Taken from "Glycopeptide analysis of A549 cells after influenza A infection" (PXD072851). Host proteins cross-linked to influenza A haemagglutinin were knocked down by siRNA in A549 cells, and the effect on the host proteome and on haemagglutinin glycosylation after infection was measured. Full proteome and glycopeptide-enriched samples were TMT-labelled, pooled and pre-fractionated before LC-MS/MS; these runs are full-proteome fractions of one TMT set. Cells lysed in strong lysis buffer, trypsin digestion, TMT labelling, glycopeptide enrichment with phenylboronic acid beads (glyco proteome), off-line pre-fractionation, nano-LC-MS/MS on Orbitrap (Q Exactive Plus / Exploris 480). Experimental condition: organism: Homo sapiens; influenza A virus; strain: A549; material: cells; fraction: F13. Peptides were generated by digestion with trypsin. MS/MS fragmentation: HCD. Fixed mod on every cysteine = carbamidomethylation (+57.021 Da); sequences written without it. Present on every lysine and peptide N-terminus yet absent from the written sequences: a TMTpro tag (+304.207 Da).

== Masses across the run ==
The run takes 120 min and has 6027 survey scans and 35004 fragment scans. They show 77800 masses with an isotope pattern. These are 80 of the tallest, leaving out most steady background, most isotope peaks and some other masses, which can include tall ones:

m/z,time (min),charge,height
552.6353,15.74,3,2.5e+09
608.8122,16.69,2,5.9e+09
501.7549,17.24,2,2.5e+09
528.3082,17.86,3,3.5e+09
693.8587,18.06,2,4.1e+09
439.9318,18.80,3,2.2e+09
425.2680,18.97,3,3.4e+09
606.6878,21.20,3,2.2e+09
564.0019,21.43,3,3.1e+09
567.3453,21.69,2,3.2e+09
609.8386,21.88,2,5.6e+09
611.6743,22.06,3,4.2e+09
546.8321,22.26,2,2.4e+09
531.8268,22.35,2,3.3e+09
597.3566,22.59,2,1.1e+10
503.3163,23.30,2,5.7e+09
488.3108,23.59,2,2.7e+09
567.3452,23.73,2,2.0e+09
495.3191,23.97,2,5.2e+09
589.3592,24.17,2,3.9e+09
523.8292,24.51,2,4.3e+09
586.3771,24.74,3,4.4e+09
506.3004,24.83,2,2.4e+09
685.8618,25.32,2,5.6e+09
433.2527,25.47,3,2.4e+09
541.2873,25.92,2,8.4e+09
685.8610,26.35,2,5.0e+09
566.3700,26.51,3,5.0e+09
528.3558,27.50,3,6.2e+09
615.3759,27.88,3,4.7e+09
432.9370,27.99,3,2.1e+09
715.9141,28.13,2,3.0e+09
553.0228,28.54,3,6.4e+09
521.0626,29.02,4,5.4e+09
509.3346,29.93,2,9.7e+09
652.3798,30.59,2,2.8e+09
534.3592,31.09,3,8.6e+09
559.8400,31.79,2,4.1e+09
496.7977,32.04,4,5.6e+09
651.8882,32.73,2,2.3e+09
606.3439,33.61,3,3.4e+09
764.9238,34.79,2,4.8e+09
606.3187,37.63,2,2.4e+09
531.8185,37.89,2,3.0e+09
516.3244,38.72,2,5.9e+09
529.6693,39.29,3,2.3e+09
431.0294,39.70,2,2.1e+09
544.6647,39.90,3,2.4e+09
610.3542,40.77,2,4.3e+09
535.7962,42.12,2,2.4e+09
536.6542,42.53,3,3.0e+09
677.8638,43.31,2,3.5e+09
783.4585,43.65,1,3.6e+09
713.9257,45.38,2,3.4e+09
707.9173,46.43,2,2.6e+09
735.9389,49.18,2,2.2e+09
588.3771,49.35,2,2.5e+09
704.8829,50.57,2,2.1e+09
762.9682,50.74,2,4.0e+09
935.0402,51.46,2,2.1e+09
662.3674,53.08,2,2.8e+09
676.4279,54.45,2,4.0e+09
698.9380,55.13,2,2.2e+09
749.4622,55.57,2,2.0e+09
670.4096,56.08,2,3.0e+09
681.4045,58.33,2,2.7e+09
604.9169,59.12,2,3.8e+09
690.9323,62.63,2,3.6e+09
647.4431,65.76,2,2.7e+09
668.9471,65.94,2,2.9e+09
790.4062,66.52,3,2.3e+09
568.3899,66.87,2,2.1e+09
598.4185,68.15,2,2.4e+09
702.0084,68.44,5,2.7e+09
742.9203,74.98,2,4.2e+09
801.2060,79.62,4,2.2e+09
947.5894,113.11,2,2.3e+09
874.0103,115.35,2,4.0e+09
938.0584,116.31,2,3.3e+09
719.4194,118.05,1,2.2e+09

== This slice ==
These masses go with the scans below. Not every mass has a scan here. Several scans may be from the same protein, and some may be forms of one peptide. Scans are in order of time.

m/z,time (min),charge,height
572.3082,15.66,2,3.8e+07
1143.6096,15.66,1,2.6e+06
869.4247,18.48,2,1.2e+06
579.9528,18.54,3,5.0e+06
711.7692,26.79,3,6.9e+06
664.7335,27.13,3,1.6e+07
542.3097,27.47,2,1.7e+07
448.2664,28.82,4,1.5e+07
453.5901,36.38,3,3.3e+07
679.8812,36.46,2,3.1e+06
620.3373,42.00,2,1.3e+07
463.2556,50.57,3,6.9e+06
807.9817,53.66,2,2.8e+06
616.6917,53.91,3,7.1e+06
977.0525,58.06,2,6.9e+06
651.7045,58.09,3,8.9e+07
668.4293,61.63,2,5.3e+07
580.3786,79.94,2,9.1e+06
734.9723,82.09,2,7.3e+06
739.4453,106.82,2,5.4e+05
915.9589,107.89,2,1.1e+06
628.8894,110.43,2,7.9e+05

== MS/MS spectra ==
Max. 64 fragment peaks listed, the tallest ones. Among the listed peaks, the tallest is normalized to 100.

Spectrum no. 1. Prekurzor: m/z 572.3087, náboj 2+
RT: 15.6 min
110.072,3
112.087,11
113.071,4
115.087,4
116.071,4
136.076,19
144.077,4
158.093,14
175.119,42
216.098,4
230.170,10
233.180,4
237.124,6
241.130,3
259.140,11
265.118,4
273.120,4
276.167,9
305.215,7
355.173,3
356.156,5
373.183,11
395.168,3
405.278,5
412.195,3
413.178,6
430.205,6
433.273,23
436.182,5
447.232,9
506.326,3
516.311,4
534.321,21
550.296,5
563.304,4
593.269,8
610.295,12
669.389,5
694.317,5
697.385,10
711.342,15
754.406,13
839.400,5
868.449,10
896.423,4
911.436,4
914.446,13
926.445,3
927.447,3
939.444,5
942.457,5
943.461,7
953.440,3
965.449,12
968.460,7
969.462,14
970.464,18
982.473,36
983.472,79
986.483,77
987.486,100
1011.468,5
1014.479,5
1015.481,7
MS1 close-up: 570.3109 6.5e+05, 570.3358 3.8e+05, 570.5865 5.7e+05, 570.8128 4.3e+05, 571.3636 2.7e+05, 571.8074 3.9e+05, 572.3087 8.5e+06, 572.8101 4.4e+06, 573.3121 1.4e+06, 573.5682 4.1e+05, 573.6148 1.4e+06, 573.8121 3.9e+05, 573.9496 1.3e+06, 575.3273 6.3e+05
Peak identities:
- 175.119: y1
- 433.273: b1
- 534.321: b2
- 136.076: imm(Y)
- 711.342: y6
- 158.093: y1-NH3
- 754.406: b4
- 610.295: y5
- 112.087: imm(R-NH3)
- 373.183: y3-NH3
- 259.140: y2-NH3
- 868.449: b5
- 697.385: b3
- 276.167: y2
- 447.232: y4
- 593.269: y5-NH3
- 305.215: tag ion
- 430.205: y4-NH3
- 694.317: y6-NH3
- 669.389: a3
- 405.278: a1
- 436.182: int TYGN
- 516.311: b2-H2O
- 563.304: p-H2O^2+
- 273.120: int GNT
- 506.326: a2
Possible peptides:
1) QTYGNTR, high, 99%
Protein: Histone acetyltransferase KAT7 (KAT7, O95251)

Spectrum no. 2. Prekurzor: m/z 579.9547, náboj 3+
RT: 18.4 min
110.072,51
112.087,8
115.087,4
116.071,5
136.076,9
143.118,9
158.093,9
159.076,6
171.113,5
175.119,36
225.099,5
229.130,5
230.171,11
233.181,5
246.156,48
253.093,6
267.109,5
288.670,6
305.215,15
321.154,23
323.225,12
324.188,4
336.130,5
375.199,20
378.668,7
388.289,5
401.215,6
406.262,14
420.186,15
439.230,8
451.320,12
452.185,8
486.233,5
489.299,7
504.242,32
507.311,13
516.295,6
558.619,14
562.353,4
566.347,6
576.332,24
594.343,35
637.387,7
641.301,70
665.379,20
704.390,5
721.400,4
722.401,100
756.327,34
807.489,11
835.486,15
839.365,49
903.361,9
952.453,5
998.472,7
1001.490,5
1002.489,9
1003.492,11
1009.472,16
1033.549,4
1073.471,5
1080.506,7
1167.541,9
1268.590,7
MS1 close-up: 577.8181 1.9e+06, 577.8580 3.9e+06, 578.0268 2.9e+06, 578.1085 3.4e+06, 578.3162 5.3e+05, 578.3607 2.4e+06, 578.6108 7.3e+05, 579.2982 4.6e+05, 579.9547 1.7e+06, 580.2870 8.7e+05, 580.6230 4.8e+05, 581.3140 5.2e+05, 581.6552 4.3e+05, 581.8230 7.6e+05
Peak identities:
- 722.401: b5
- 641.301: y5
- 110.072: imm(H)
- 839.365: y7-CH4SO
- 246.156: y2
- 175.119: y1
- 594.343: b3
- 756.327: y6
- 504.242: y4
- 576.332: b3-H2O
- 321.154: y5^2+
- 665.379: b4
- 375.199: y3
- 1009.472: y9-CH4SO
- 420.186: y7-CH4SO^2+
- 835.486: b6
- 305.215: tag ion
- 558.619: p-CH4SO^3+
- 406.262: b1
- 507.311: b2
- 807.489: a6
- 143.118: int GI-CO
- 1167.541: y11-CH4SO
- 158.093: y1-NH3
- 903.361: y7
- 112.087: imm(R-NH3)
- 452.185: y7^2+
- 637.387: a4
- 1080.506: y10-CH4SO
- 378.668: y6^2+
- 489.299: b2-H2O
- 1268.590: y12-CH4SO
- 159.076: int SA
- 253.093: int DH
- 566.347: a3
- 225.099: int DH-CO
- 229.130: y2-NH3
- 267.109: int HE
- 704.390: b5-H2O
- 486.233: y4-H2O
- 952.453: y8-CH4SO
- 1073.471: y9
- 171.113: int GI
- 1033.549: b8-CH4SO
Possible peptides:
1) TTSAGIM[+15.9949]DHEEAR, high, 99%
Protein: Small ribosomal subunit protein uS8 (RPS15A, P62244)

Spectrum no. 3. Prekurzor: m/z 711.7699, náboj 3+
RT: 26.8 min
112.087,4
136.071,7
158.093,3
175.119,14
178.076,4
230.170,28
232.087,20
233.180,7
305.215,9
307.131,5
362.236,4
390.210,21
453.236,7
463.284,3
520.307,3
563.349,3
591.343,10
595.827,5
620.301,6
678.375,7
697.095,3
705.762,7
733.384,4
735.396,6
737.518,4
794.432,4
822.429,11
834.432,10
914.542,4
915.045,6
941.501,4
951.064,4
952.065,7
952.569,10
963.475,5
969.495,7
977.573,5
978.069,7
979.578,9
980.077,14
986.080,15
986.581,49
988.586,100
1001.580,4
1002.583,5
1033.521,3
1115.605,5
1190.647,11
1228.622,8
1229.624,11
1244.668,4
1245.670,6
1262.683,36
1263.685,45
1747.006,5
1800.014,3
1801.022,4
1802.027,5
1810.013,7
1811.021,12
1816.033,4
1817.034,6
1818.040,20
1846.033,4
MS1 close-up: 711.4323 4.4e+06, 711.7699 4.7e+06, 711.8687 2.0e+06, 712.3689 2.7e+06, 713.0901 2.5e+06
Peak identities:
- 390.210: y4
- 175.119: y1
- 834.432: y8
- 305.215: tag ion
- 705.762: p-NH3^3+
- 620.301: y6
- 963.475: y9
- 737.518: b1
- 733.384: y7
- 112.087: imm(R-NH3)
- 158.093: y1-NH3
Possible peptides:
1) KKETITESAGR at M+1, fairly high, 90%
Protein: Calcium load-activated calcium channel (TMCO1, Q9UM00)

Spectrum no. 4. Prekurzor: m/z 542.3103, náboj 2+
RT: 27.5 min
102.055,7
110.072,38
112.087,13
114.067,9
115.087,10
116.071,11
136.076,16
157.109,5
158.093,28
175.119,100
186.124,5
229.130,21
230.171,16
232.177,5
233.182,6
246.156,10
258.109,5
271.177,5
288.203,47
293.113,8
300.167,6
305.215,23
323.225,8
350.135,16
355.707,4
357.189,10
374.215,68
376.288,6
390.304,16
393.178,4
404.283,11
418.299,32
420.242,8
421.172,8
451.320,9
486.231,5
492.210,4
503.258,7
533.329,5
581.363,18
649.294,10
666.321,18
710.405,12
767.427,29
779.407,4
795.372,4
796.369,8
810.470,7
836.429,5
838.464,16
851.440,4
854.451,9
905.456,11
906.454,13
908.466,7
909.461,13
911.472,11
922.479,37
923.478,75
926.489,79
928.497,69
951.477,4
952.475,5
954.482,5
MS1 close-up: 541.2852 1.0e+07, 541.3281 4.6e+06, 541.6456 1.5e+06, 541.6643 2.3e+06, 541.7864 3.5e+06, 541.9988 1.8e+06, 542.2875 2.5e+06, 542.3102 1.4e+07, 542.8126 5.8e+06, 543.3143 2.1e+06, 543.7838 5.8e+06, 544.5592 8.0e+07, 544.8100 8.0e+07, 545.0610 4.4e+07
Peak identities:
- 175.119: y1
- 374.215: y4
- 418.299: b1
- 767.427: b4
- 158.093: y1-NH3
- 305.215: tag ion
- 229.130: y2-NH3
- 581.363: b2
- 666.321: y6
- 136.076: imm(Y)
- 350.135: int YEG
- 838.464: b5
- 390.304: a1
- 112.087: imm(R-NH3)
- 710.405: b3
- 357.189: y4-NH3
- 649.294: y6-NH3
- 246.156: y2
- 421.172: int YEGA
- 102.055: imm(E)
- 810.470: a5
- 503.258: y5
- 300.167: y3-NH3
- 258.109: int EGA
- 157.109: y1-H2O
- 486.231: y5-NH3
Possible peptides:
1) IYEGAAR, high, 99%
Protein: COMM domain-containing protein 2 (COMMD2, Q86X83)

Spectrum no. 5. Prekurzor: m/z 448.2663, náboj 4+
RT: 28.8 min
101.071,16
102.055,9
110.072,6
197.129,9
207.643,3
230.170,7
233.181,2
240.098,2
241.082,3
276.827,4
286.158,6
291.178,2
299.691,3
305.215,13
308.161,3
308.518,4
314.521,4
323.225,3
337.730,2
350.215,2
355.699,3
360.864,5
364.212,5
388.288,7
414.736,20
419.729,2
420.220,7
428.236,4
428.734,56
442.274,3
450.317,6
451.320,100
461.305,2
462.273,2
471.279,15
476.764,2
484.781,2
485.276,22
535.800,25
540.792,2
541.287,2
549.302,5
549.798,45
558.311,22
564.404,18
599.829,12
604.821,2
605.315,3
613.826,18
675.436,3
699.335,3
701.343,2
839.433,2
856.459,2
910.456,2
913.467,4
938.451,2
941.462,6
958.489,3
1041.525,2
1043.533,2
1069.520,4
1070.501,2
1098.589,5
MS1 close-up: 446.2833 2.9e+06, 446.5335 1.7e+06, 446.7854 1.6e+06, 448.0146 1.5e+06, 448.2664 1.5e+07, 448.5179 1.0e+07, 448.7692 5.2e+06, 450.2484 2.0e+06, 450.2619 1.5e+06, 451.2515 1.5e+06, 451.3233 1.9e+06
Peak identities:
- 451.320: y1
- 428.734: b4^2+
- 549.798: b6^2+
- 485.276: b5^2+
- 564.404: y2
- 613.826: b7^2+
- 101.071: imm(Q)
- 305.215: tag ion
- 102.055: imm(E)
- 420.220: b4-NH3^2+
- 286.158: b4^3+
- 110.072: imm(H)
- 364.212: b3^2+
- 1098.589: b6
- 605.315: b7-NH3^2+
- 675.436: y3-NH3
- 299.691: b2^2+
- 355.699: b3-NH3^2+
- 442.274: b1
- 476.764: b5-NH3^2+
- 839.433: b4-NH3
- 291.178: b2-NH3^2+
- 604.821: b7-H2O^2+
- 540.792: b6-H2O^2+
- 541.287: b6-NH3^2+
- 856.459: b4
- 419.729: b4-H2O^2+
Possible peptides:
1) HREELEQLK, high, 99%
Protein: Deubiquitinase OTUD6B (OTUD6B, Q8N6M0)

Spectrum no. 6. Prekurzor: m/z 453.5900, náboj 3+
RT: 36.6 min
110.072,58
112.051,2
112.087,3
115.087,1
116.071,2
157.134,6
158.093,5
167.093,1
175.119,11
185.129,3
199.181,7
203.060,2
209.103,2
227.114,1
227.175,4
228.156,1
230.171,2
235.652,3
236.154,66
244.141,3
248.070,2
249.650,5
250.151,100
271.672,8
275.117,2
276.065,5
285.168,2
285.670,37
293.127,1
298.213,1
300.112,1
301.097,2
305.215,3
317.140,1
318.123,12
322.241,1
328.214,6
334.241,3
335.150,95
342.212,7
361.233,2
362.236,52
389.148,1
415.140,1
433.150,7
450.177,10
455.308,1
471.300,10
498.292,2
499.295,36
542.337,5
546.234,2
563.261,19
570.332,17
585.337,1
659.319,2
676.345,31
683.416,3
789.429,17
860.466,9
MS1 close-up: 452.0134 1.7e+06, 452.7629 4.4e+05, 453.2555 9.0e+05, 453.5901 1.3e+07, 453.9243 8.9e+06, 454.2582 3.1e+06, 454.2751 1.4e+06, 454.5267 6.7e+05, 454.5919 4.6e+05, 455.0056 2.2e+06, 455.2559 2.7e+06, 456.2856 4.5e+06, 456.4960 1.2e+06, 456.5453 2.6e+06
Peak identities:
- 250.151: b2^2+
- 335.150: y2
- 110.072: imm(H)
- 362.236: b1
- 285.670: b3^2+
- 499.295: b2
- 676.345: y5
- 563.261: y4
- 570.332: b3
- 789.429: y6
- 318.123: y2-NH3
- 175.119: y1
- 471.300: a2
- 450.177: y3
- 860.466: y7
- 342.212: b4^2+
- 199.181: int LL-CO
- 433.150: y3-NH3
- 157.134: int AL-CO
- 276.065: int DC
- 542.337: a3
- 158.093: y1-NH3
- 227.175: int LL
- 185.129: int AL
- 683.416: b4
- 305.215: tag ion
- 112.087: imm(R-NH3)
- 334.241: a1
- 546.234: y4-NH3
- 209.103: int HA
- 659.319: y5-NH3
- 248.070: int DC-CO
- 298.213: int ALL
- 389.148: int IDC
- 317.140: y2-H2O
Possible peptides:
1) GHALLIDCR, high, 99%
Protein: Galactokinase (GALK1, P51570)

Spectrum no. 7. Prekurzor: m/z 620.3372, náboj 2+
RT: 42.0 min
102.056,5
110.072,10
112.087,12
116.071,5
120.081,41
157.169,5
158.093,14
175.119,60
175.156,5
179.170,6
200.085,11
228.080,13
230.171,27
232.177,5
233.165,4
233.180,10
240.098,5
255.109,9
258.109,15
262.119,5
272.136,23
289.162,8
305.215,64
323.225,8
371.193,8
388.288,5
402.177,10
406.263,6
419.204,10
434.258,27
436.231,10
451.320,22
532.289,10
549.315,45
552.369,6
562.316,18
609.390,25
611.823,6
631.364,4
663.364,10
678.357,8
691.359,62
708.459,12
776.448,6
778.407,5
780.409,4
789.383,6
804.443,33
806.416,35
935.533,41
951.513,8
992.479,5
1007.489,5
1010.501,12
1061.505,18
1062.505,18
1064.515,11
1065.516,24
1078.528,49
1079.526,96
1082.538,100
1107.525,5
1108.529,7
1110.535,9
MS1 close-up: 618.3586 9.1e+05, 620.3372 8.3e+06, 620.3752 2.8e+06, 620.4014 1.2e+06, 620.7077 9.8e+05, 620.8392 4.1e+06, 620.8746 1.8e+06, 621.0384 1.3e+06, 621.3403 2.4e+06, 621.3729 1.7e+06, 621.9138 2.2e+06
Peak identities:
- 305.215: tag ion
- 691.359: b3
- 175.119: y1
- 549.315: y4
- 120.081: imm(F)
- 806.416: y6
- 804.443: b4
- 434.258: b1
- 272.136: y2-NH3
- 562.316: b2
- 158.093: y1-NH3
- 112.087: imm(R-NH3)
- 532.289: y4-NH3
- 436.231: y3
- 663.364: a3
- 419.204: y3-NH3
- 289.162: y2
- 951.513: b5
- 678.357: y5
- 371.193: int QEL
- 406.263: a1
- 611.823: p-NH3^2+
- 776.448: a4
- 789.383: y6-NH3
- 102.056: imm(E)
Possible peptides:
1) EQELFNR, high, 99%
Protein: RNA polymerase-associated protein RTF1 homolog (RTF1, Q92541)

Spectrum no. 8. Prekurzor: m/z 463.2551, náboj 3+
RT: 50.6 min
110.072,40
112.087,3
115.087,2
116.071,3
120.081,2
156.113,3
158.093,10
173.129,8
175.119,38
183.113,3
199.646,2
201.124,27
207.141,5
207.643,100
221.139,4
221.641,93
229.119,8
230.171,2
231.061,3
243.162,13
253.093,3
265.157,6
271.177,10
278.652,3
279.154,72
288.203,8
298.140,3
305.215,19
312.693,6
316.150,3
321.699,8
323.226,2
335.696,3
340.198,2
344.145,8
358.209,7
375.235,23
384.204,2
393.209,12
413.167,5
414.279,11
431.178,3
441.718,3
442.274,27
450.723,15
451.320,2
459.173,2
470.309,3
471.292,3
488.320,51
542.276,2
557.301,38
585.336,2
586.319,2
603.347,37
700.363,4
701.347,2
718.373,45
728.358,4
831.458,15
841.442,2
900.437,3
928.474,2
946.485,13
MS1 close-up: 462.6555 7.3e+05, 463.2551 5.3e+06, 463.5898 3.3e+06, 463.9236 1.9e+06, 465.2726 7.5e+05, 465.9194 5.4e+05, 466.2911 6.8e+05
Peak identities:
- 221.641: b1^2+
- 279.154: b2^2+
- 488.320: y4
- 718.373: y6
- 110.072: imm(H)
- 557.301: b2
- 175.119: y1
- 603.347: y5
- 442.274: b1
- 201.124: int LS
- 375.235: y3
- 305.215: tag ion
- 831.458: y7
- 450.723: b5^2+
- 946.485: y8
- 393.209: b4^2+
- 414.279: a1
- 158.093: y1-NH3
- 271.177: y2-NH3
- 173.129: int LS-CO
- 344.145: int DLD
- 229.119: int DL
- 288.203: y2
- 358.209: y3-NH3
- 700.363: y6-H2O
- 112.087: imm(R-NH3)
- 431.178: int DDLS
- 335.696: b3^2+
- 316.150: int DLS
- 441.718: b5-H2O^2+
- 471.292: y4-NH3
- 470.309: y4-H2O
- 231.061: int DD
- 298.140: int DLS-H2O
- 183.113: int LS-H2O
- 900.437: b5
- 384.204: b4-H2O^2+
- 701.347: y6-NH3
- 928.474: y8-H2O
- 459.173: int DLDD
- 585.336: y5-H2O
- 586.319: y5-NH3
Possible peptides:
1) HDLDDLSLR, high, 99%
Protein: DNA repair protein RAD51 homolog 3 (RAD51C, O43502)

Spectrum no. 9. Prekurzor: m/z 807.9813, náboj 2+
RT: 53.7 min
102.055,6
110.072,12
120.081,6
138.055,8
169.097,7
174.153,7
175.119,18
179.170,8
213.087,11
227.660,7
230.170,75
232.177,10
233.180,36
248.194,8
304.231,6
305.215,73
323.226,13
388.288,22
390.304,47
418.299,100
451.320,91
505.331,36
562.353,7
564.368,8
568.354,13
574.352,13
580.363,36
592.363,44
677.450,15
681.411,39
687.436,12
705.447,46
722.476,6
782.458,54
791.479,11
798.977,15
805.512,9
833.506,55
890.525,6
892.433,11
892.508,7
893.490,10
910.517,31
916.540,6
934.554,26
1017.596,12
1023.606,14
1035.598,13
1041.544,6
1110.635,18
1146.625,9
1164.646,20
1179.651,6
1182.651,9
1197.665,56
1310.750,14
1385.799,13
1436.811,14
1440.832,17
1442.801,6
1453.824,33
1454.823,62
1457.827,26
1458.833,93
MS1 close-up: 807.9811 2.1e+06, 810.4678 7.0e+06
Peak identities:
- 418.299: b1
- 451.320: y1
- 305.215: tag ion
- 1197.665: y8
- 833.506: b5
- 782.458: y4
- 390.304: a1
- 705.447: b4
- 592.363: b3
- 681.411: y3
- 580.363: y2
- 505.331: b2
- 910.517: y5
- 934.554: b6
- 1164.646: b8
- 1110.635: y7
- 798.977: p-H2O^2+
- 677.450: a4
- 1023.606: y6
- 1035.598: b7
- 574.352: b3-H2O
- 687.436: b4-H2O
- 1017.596: b7-H2O
- 893.490: y5-NH3
- 1146.625: b8-H2O
- 805.512: a5
- 564.368: a3
- 562.353: y2-H2O
- 892.508: y5-H2O
- 916.540: b6-H2O
- 1179.651: y8-H2O
- 102.055: imm(E)
Possible peptides:
1) ISSLQTTEK, high, 99%
Protein: Integrin alpha-V (ITGAV, P06756)

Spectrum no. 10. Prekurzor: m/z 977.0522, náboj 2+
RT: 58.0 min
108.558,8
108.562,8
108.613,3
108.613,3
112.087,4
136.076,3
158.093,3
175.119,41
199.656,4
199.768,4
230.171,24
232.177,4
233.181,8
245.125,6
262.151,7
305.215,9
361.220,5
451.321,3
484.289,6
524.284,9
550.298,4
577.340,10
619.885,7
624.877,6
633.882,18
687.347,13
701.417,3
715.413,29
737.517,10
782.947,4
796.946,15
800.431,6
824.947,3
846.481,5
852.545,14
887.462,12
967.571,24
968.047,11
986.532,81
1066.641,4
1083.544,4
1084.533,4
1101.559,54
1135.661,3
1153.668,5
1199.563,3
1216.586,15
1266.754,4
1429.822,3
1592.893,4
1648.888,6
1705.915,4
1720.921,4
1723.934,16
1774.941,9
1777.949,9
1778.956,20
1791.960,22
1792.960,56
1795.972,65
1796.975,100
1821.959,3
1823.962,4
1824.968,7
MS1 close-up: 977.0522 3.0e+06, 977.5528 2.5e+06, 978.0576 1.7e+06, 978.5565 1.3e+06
Peak identities:
- 986.532: y8
- 1101.559: y9
- 175.119: y1
- 715.413: b7^2+
- 967.571: b3
- 633.882: b6^2+
- 796.946: b8^2+
- 1216.586: y10
- 852.545: b2
- 687.347: y5
- 887.462: y7
- 968.047: p-H2O^2+
- 577.340: b5^2+
- 737.517: b1
- 305.215: tag ion
- 524.284: y4
- 262.151: y2
- 624.877: b6-H2O^2+
- 800.431: y6
- 245.125: y2-NH3
- 846.481: b9^2+
- 1153.668: b5
- 361.220: y3
- 1266.754: b6
- 1066.641: b4
- 112.087: imm(R-NH3)
- 1083.544: y9-H2O
- 1592.893: b8
- 1084.533: y9-NH3
- 1429.822: b7
- 136.076: imm(Y)
- 158.093: y1-NH3
- 1199.563: y10-NH3
- 1135.661: b5-H2O
Possible peptides:
1) KDDVSIYYVSR, high, 99%
Protein: Long-chain fatty acid transport protein 2 (SLC27A2, O14975)

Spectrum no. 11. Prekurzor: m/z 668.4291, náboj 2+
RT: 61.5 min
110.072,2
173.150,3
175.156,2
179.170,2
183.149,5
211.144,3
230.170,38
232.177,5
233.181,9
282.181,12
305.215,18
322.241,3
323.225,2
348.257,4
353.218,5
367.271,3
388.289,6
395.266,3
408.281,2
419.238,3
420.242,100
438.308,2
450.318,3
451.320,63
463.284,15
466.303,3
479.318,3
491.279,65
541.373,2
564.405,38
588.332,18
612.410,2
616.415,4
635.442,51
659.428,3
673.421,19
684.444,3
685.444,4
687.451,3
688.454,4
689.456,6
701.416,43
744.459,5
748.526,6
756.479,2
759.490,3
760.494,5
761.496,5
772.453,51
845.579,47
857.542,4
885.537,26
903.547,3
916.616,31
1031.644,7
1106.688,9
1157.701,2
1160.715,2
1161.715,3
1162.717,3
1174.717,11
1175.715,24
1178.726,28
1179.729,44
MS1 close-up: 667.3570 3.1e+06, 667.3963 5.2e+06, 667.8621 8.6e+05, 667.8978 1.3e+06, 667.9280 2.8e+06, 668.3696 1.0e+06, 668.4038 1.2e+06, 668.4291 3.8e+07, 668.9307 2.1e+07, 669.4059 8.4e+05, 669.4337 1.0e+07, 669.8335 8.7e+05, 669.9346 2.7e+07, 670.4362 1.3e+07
Peak identities:
- 420.242: b1
- 491.279: b2
- 451.320: y1
- 635.442: y3
- 772.453: b5
- 845.579: y5
- 701.416: b4
- 564.405: y2
- 916.616: y6
- 885.537: b6
- 673.421: a4
- 305.215: tag ion
- 588.332: b3
- 463.284: a2
- 282.181: int API
- 748.526: y4
- 744.459: a5
- 183.149: int PI-CO
- 353.218: int APIA
- 857.542: a6
- 395.266: int PIAL
- 211.144: int PI
- 659.428: p-H2O^2+
Possible peptides:
1) DAPIALK, high, 99%
Protein: FAST kinase domain-containing protein 2, mitochondrial (FASTKD2, Q9NYY8)

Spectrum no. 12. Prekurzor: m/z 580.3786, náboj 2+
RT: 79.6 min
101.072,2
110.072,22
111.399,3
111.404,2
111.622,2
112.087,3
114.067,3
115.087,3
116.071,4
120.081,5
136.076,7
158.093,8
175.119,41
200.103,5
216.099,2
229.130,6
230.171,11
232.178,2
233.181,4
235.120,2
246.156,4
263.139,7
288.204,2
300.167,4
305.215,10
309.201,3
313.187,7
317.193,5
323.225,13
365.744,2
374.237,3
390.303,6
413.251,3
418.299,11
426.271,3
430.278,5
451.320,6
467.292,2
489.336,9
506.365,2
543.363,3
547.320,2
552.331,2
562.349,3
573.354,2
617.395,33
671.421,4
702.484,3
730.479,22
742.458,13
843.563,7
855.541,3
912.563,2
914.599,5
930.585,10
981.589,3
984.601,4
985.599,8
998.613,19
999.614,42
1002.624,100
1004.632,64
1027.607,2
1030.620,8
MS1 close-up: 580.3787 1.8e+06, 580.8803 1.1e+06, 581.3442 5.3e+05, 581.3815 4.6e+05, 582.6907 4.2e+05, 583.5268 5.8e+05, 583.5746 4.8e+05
Peak identities:
- 175.119: y1
- 617.395: b3
- 730.479: b4
- 742.458: y7
- 418.299: b1
- 305.215: tag ion
- 489.336: b2
- 158.093: y1-NH3
- 843.563: b5
- 313.187: int AQI
- 390.303: a1
- 229.130: y2-NH3
- 430.278: y4
- 914.599: b6
- 317.193: y3
- 671.421: y6
- 246.156: y2
- 300.167: y3-NH3
- 543.363: y5
- 112.087: imm(R-NH3)
- 426.271: int AQIL
- 413.251: y4-NH3
- 702.484: a4
- 101.072: imm(Q)
Possible peptides:
1) LAQILAAR, high, 99%
Protein: Deubiquitinase OTUD6B (OTUD6B, Q8N6M0)

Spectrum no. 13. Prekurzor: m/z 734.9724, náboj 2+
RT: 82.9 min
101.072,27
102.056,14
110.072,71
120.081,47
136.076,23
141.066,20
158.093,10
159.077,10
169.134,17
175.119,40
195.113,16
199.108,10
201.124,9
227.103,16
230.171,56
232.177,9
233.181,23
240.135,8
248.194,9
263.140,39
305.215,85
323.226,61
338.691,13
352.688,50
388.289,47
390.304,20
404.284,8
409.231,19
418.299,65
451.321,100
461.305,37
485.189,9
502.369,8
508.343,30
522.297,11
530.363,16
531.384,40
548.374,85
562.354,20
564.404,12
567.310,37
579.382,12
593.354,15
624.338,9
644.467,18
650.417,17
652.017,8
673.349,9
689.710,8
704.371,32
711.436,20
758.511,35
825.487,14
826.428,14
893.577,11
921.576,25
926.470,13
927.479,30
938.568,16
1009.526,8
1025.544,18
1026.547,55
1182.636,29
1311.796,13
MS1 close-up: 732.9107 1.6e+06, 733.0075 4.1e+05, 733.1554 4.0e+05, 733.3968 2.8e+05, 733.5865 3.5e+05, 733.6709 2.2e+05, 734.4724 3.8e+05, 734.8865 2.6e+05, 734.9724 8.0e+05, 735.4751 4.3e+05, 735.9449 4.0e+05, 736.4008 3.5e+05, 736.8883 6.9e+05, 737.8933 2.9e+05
Peak identities:
- 451.321: y1
- 305.215: tag ion
- 548.374: y2
- 418.299: b1
- 531.384: b2
- 758.511: b4
- 921.576: b5
- 136.076: imm(Y)
- 390.304: a1
- 711.436: y3
- 644.467: b3
- 530.363: y2-H2O
- 938.568: y5
- 825.487: y4
- 893.577: a5
Possible peptides:
1) LILNYPK, high, 99%
Protein: Neurofibromin (NF1, P21359)

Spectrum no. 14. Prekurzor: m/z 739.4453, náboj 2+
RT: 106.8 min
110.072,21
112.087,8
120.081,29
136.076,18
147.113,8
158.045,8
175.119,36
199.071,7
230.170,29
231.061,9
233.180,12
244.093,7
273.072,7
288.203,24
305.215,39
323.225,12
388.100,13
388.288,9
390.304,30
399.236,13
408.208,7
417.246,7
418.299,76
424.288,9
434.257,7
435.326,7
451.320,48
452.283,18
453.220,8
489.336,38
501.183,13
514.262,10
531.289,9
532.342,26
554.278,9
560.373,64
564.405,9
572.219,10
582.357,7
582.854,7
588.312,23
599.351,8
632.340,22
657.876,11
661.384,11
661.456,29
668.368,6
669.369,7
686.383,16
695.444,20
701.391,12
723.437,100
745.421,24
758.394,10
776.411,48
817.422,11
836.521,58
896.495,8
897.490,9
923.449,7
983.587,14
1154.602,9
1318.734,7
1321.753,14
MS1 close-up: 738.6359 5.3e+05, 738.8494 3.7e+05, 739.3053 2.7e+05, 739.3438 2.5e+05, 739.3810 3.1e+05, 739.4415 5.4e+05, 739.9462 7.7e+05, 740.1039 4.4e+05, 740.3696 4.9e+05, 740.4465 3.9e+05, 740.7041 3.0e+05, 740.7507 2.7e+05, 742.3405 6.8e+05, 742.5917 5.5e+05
Peak identities:
- 451.320: y1
- 305.215: tag ion
- 120.081: imm(F)
- 661.456: y3
- 452.283: b1
- 686.383: b3
- 817.422: b4
- 424.288: a1
- 564.405: y2
- 599.351: b2
- 668.368: b3-H2O
Possible peptides:
1) FFSMPLK, high, 99%
Protein: U6 snRNA phosphodiesterase 1 (USB1, Q9BQ65)

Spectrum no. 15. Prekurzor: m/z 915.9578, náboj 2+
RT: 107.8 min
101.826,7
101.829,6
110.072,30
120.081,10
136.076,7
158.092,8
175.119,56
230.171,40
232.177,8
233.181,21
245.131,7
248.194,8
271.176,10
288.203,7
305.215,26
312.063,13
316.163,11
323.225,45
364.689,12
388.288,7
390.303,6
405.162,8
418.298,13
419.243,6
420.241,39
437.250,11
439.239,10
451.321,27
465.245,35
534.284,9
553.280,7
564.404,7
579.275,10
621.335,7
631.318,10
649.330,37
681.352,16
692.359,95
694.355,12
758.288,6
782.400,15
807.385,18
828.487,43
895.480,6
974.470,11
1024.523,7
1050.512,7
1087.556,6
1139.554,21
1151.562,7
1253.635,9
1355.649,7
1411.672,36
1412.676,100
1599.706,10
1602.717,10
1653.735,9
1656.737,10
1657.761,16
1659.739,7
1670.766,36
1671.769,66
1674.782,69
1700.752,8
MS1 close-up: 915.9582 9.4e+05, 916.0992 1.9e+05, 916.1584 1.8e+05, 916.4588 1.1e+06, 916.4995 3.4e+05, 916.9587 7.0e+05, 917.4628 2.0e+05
Peak identities:
- 1412.676: b10
- 692.359: y5
- 175.119: y1
- 420.241: b1
- 1411.672: y12
- 305.215: tag ion
- 1139.554: b8
- 807.385: y6
- 681.352: b4
- 782.400: b5
- 271.176: y2-NH3
- 120.081: imm(F)
- 579.275: y4
- 534.284: b3
- 158.092: y1-NH3
- 405.162: int ICM
- 288.203: y2
- 1024.523: b7
- 245.131: int ML
- 895.480: b6
- 419.243: y3
Possible peptides:
1) DGGFTLEDICMLR, high, 99%
Protein: Phosphatidylinositol-3,5-bisphosphate 3-phosphatase MTMR14 (MTMR14, Q8NCE2)

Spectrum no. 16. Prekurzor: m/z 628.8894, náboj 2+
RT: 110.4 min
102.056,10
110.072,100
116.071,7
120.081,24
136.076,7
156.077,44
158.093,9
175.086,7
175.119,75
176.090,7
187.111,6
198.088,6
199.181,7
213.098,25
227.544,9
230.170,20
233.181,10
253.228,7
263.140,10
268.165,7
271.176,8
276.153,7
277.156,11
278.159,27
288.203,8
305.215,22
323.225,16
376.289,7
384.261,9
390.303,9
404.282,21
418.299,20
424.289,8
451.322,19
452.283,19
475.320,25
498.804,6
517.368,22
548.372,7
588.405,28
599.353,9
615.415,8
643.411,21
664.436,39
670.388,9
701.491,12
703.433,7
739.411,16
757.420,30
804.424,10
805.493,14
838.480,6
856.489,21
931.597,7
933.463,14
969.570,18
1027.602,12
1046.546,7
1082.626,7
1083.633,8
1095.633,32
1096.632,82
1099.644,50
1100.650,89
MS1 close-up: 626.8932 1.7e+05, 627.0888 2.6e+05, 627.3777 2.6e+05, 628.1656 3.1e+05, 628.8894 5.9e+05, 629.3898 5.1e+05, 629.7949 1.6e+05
Peak identities:
- 175.119: y1
- 757.420: b4
- 120.081: imm(F)
- 305.215: tag ion
- 856.489: b5
- 452.283: b1
- 969.570: b6
- 739.411: b4-H2O
- 805.493: y7
- 599.353: b2
- 158.093: y1-NH3
- 384.261: y3-NH3
- 670.388: b3
- 288.203: y2
- 424.289: a1
- 271.176: y2-NH3
- 838.480: b5-H2O
Possible peptides:
1) FFASVLIR, high, 99%
Protein: Sorting nexin-14 (SNX14, Q9Y5W7)

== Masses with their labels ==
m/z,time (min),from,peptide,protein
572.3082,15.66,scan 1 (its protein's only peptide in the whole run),QTYGNTR,KAT7 (rests on one peptide)
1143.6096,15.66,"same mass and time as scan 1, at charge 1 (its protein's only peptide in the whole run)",QTYGNTR,KAT7 (rests on one peptide)
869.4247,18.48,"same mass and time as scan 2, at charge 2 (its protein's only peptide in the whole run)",TTSAGIM[+15.9949]DHEEAR,RPS15A (rests on one peptide)
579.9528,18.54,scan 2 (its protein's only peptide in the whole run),TTSAGIM[+15.9949]DHEEAR,RPS15A (rests on one peptide)
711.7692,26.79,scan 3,KKETITESAGR at M+1,TMCO1
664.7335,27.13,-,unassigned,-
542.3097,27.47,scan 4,IYEGAAR,COMMD2
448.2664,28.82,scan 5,HREELEQLK,OTUD6B
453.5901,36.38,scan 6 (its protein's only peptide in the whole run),GHALLIDCR,GALK1 (rests on one peptide)
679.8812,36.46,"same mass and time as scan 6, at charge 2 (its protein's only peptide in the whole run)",GHALLIDCR,GALK1 (rests on one peptide)
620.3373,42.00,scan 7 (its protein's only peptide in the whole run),EQELFNR,RTF1 (rests on one peptide)
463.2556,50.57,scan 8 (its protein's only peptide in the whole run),HDLDDLSLR,RAD51C (rests on one peptide)
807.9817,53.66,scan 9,ISSLQTTEK,ITGAV
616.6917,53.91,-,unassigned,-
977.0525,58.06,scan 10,KDDVSIYYVSR,SLC27A2
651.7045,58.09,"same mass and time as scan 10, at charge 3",KDDVSIYYVSR,SLC27A2
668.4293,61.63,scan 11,DAPIALK,FASTKD2
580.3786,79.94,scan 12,LAQILAAR,OTUD6B
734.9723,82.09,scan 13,LILNYPK,NF1
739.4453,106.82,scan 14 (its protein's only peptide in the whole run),FFSMPLK,USB1 (rests on one peptide)
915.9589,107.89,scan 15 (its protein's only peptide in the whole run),DGGFTLEDICMLR,MTMR14 (rests on one peptide)
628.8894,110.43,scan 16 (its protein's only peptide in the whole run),FFASVLIR,SNX14 (rests on one peptide)

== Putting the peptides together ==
- Scans 5 and 12: 2 peptides of Deubiquitinase OTUD6B (OTUD6B, Q8N6M0). These scans cover residues 63-71 and 138-145 of its 293 residues.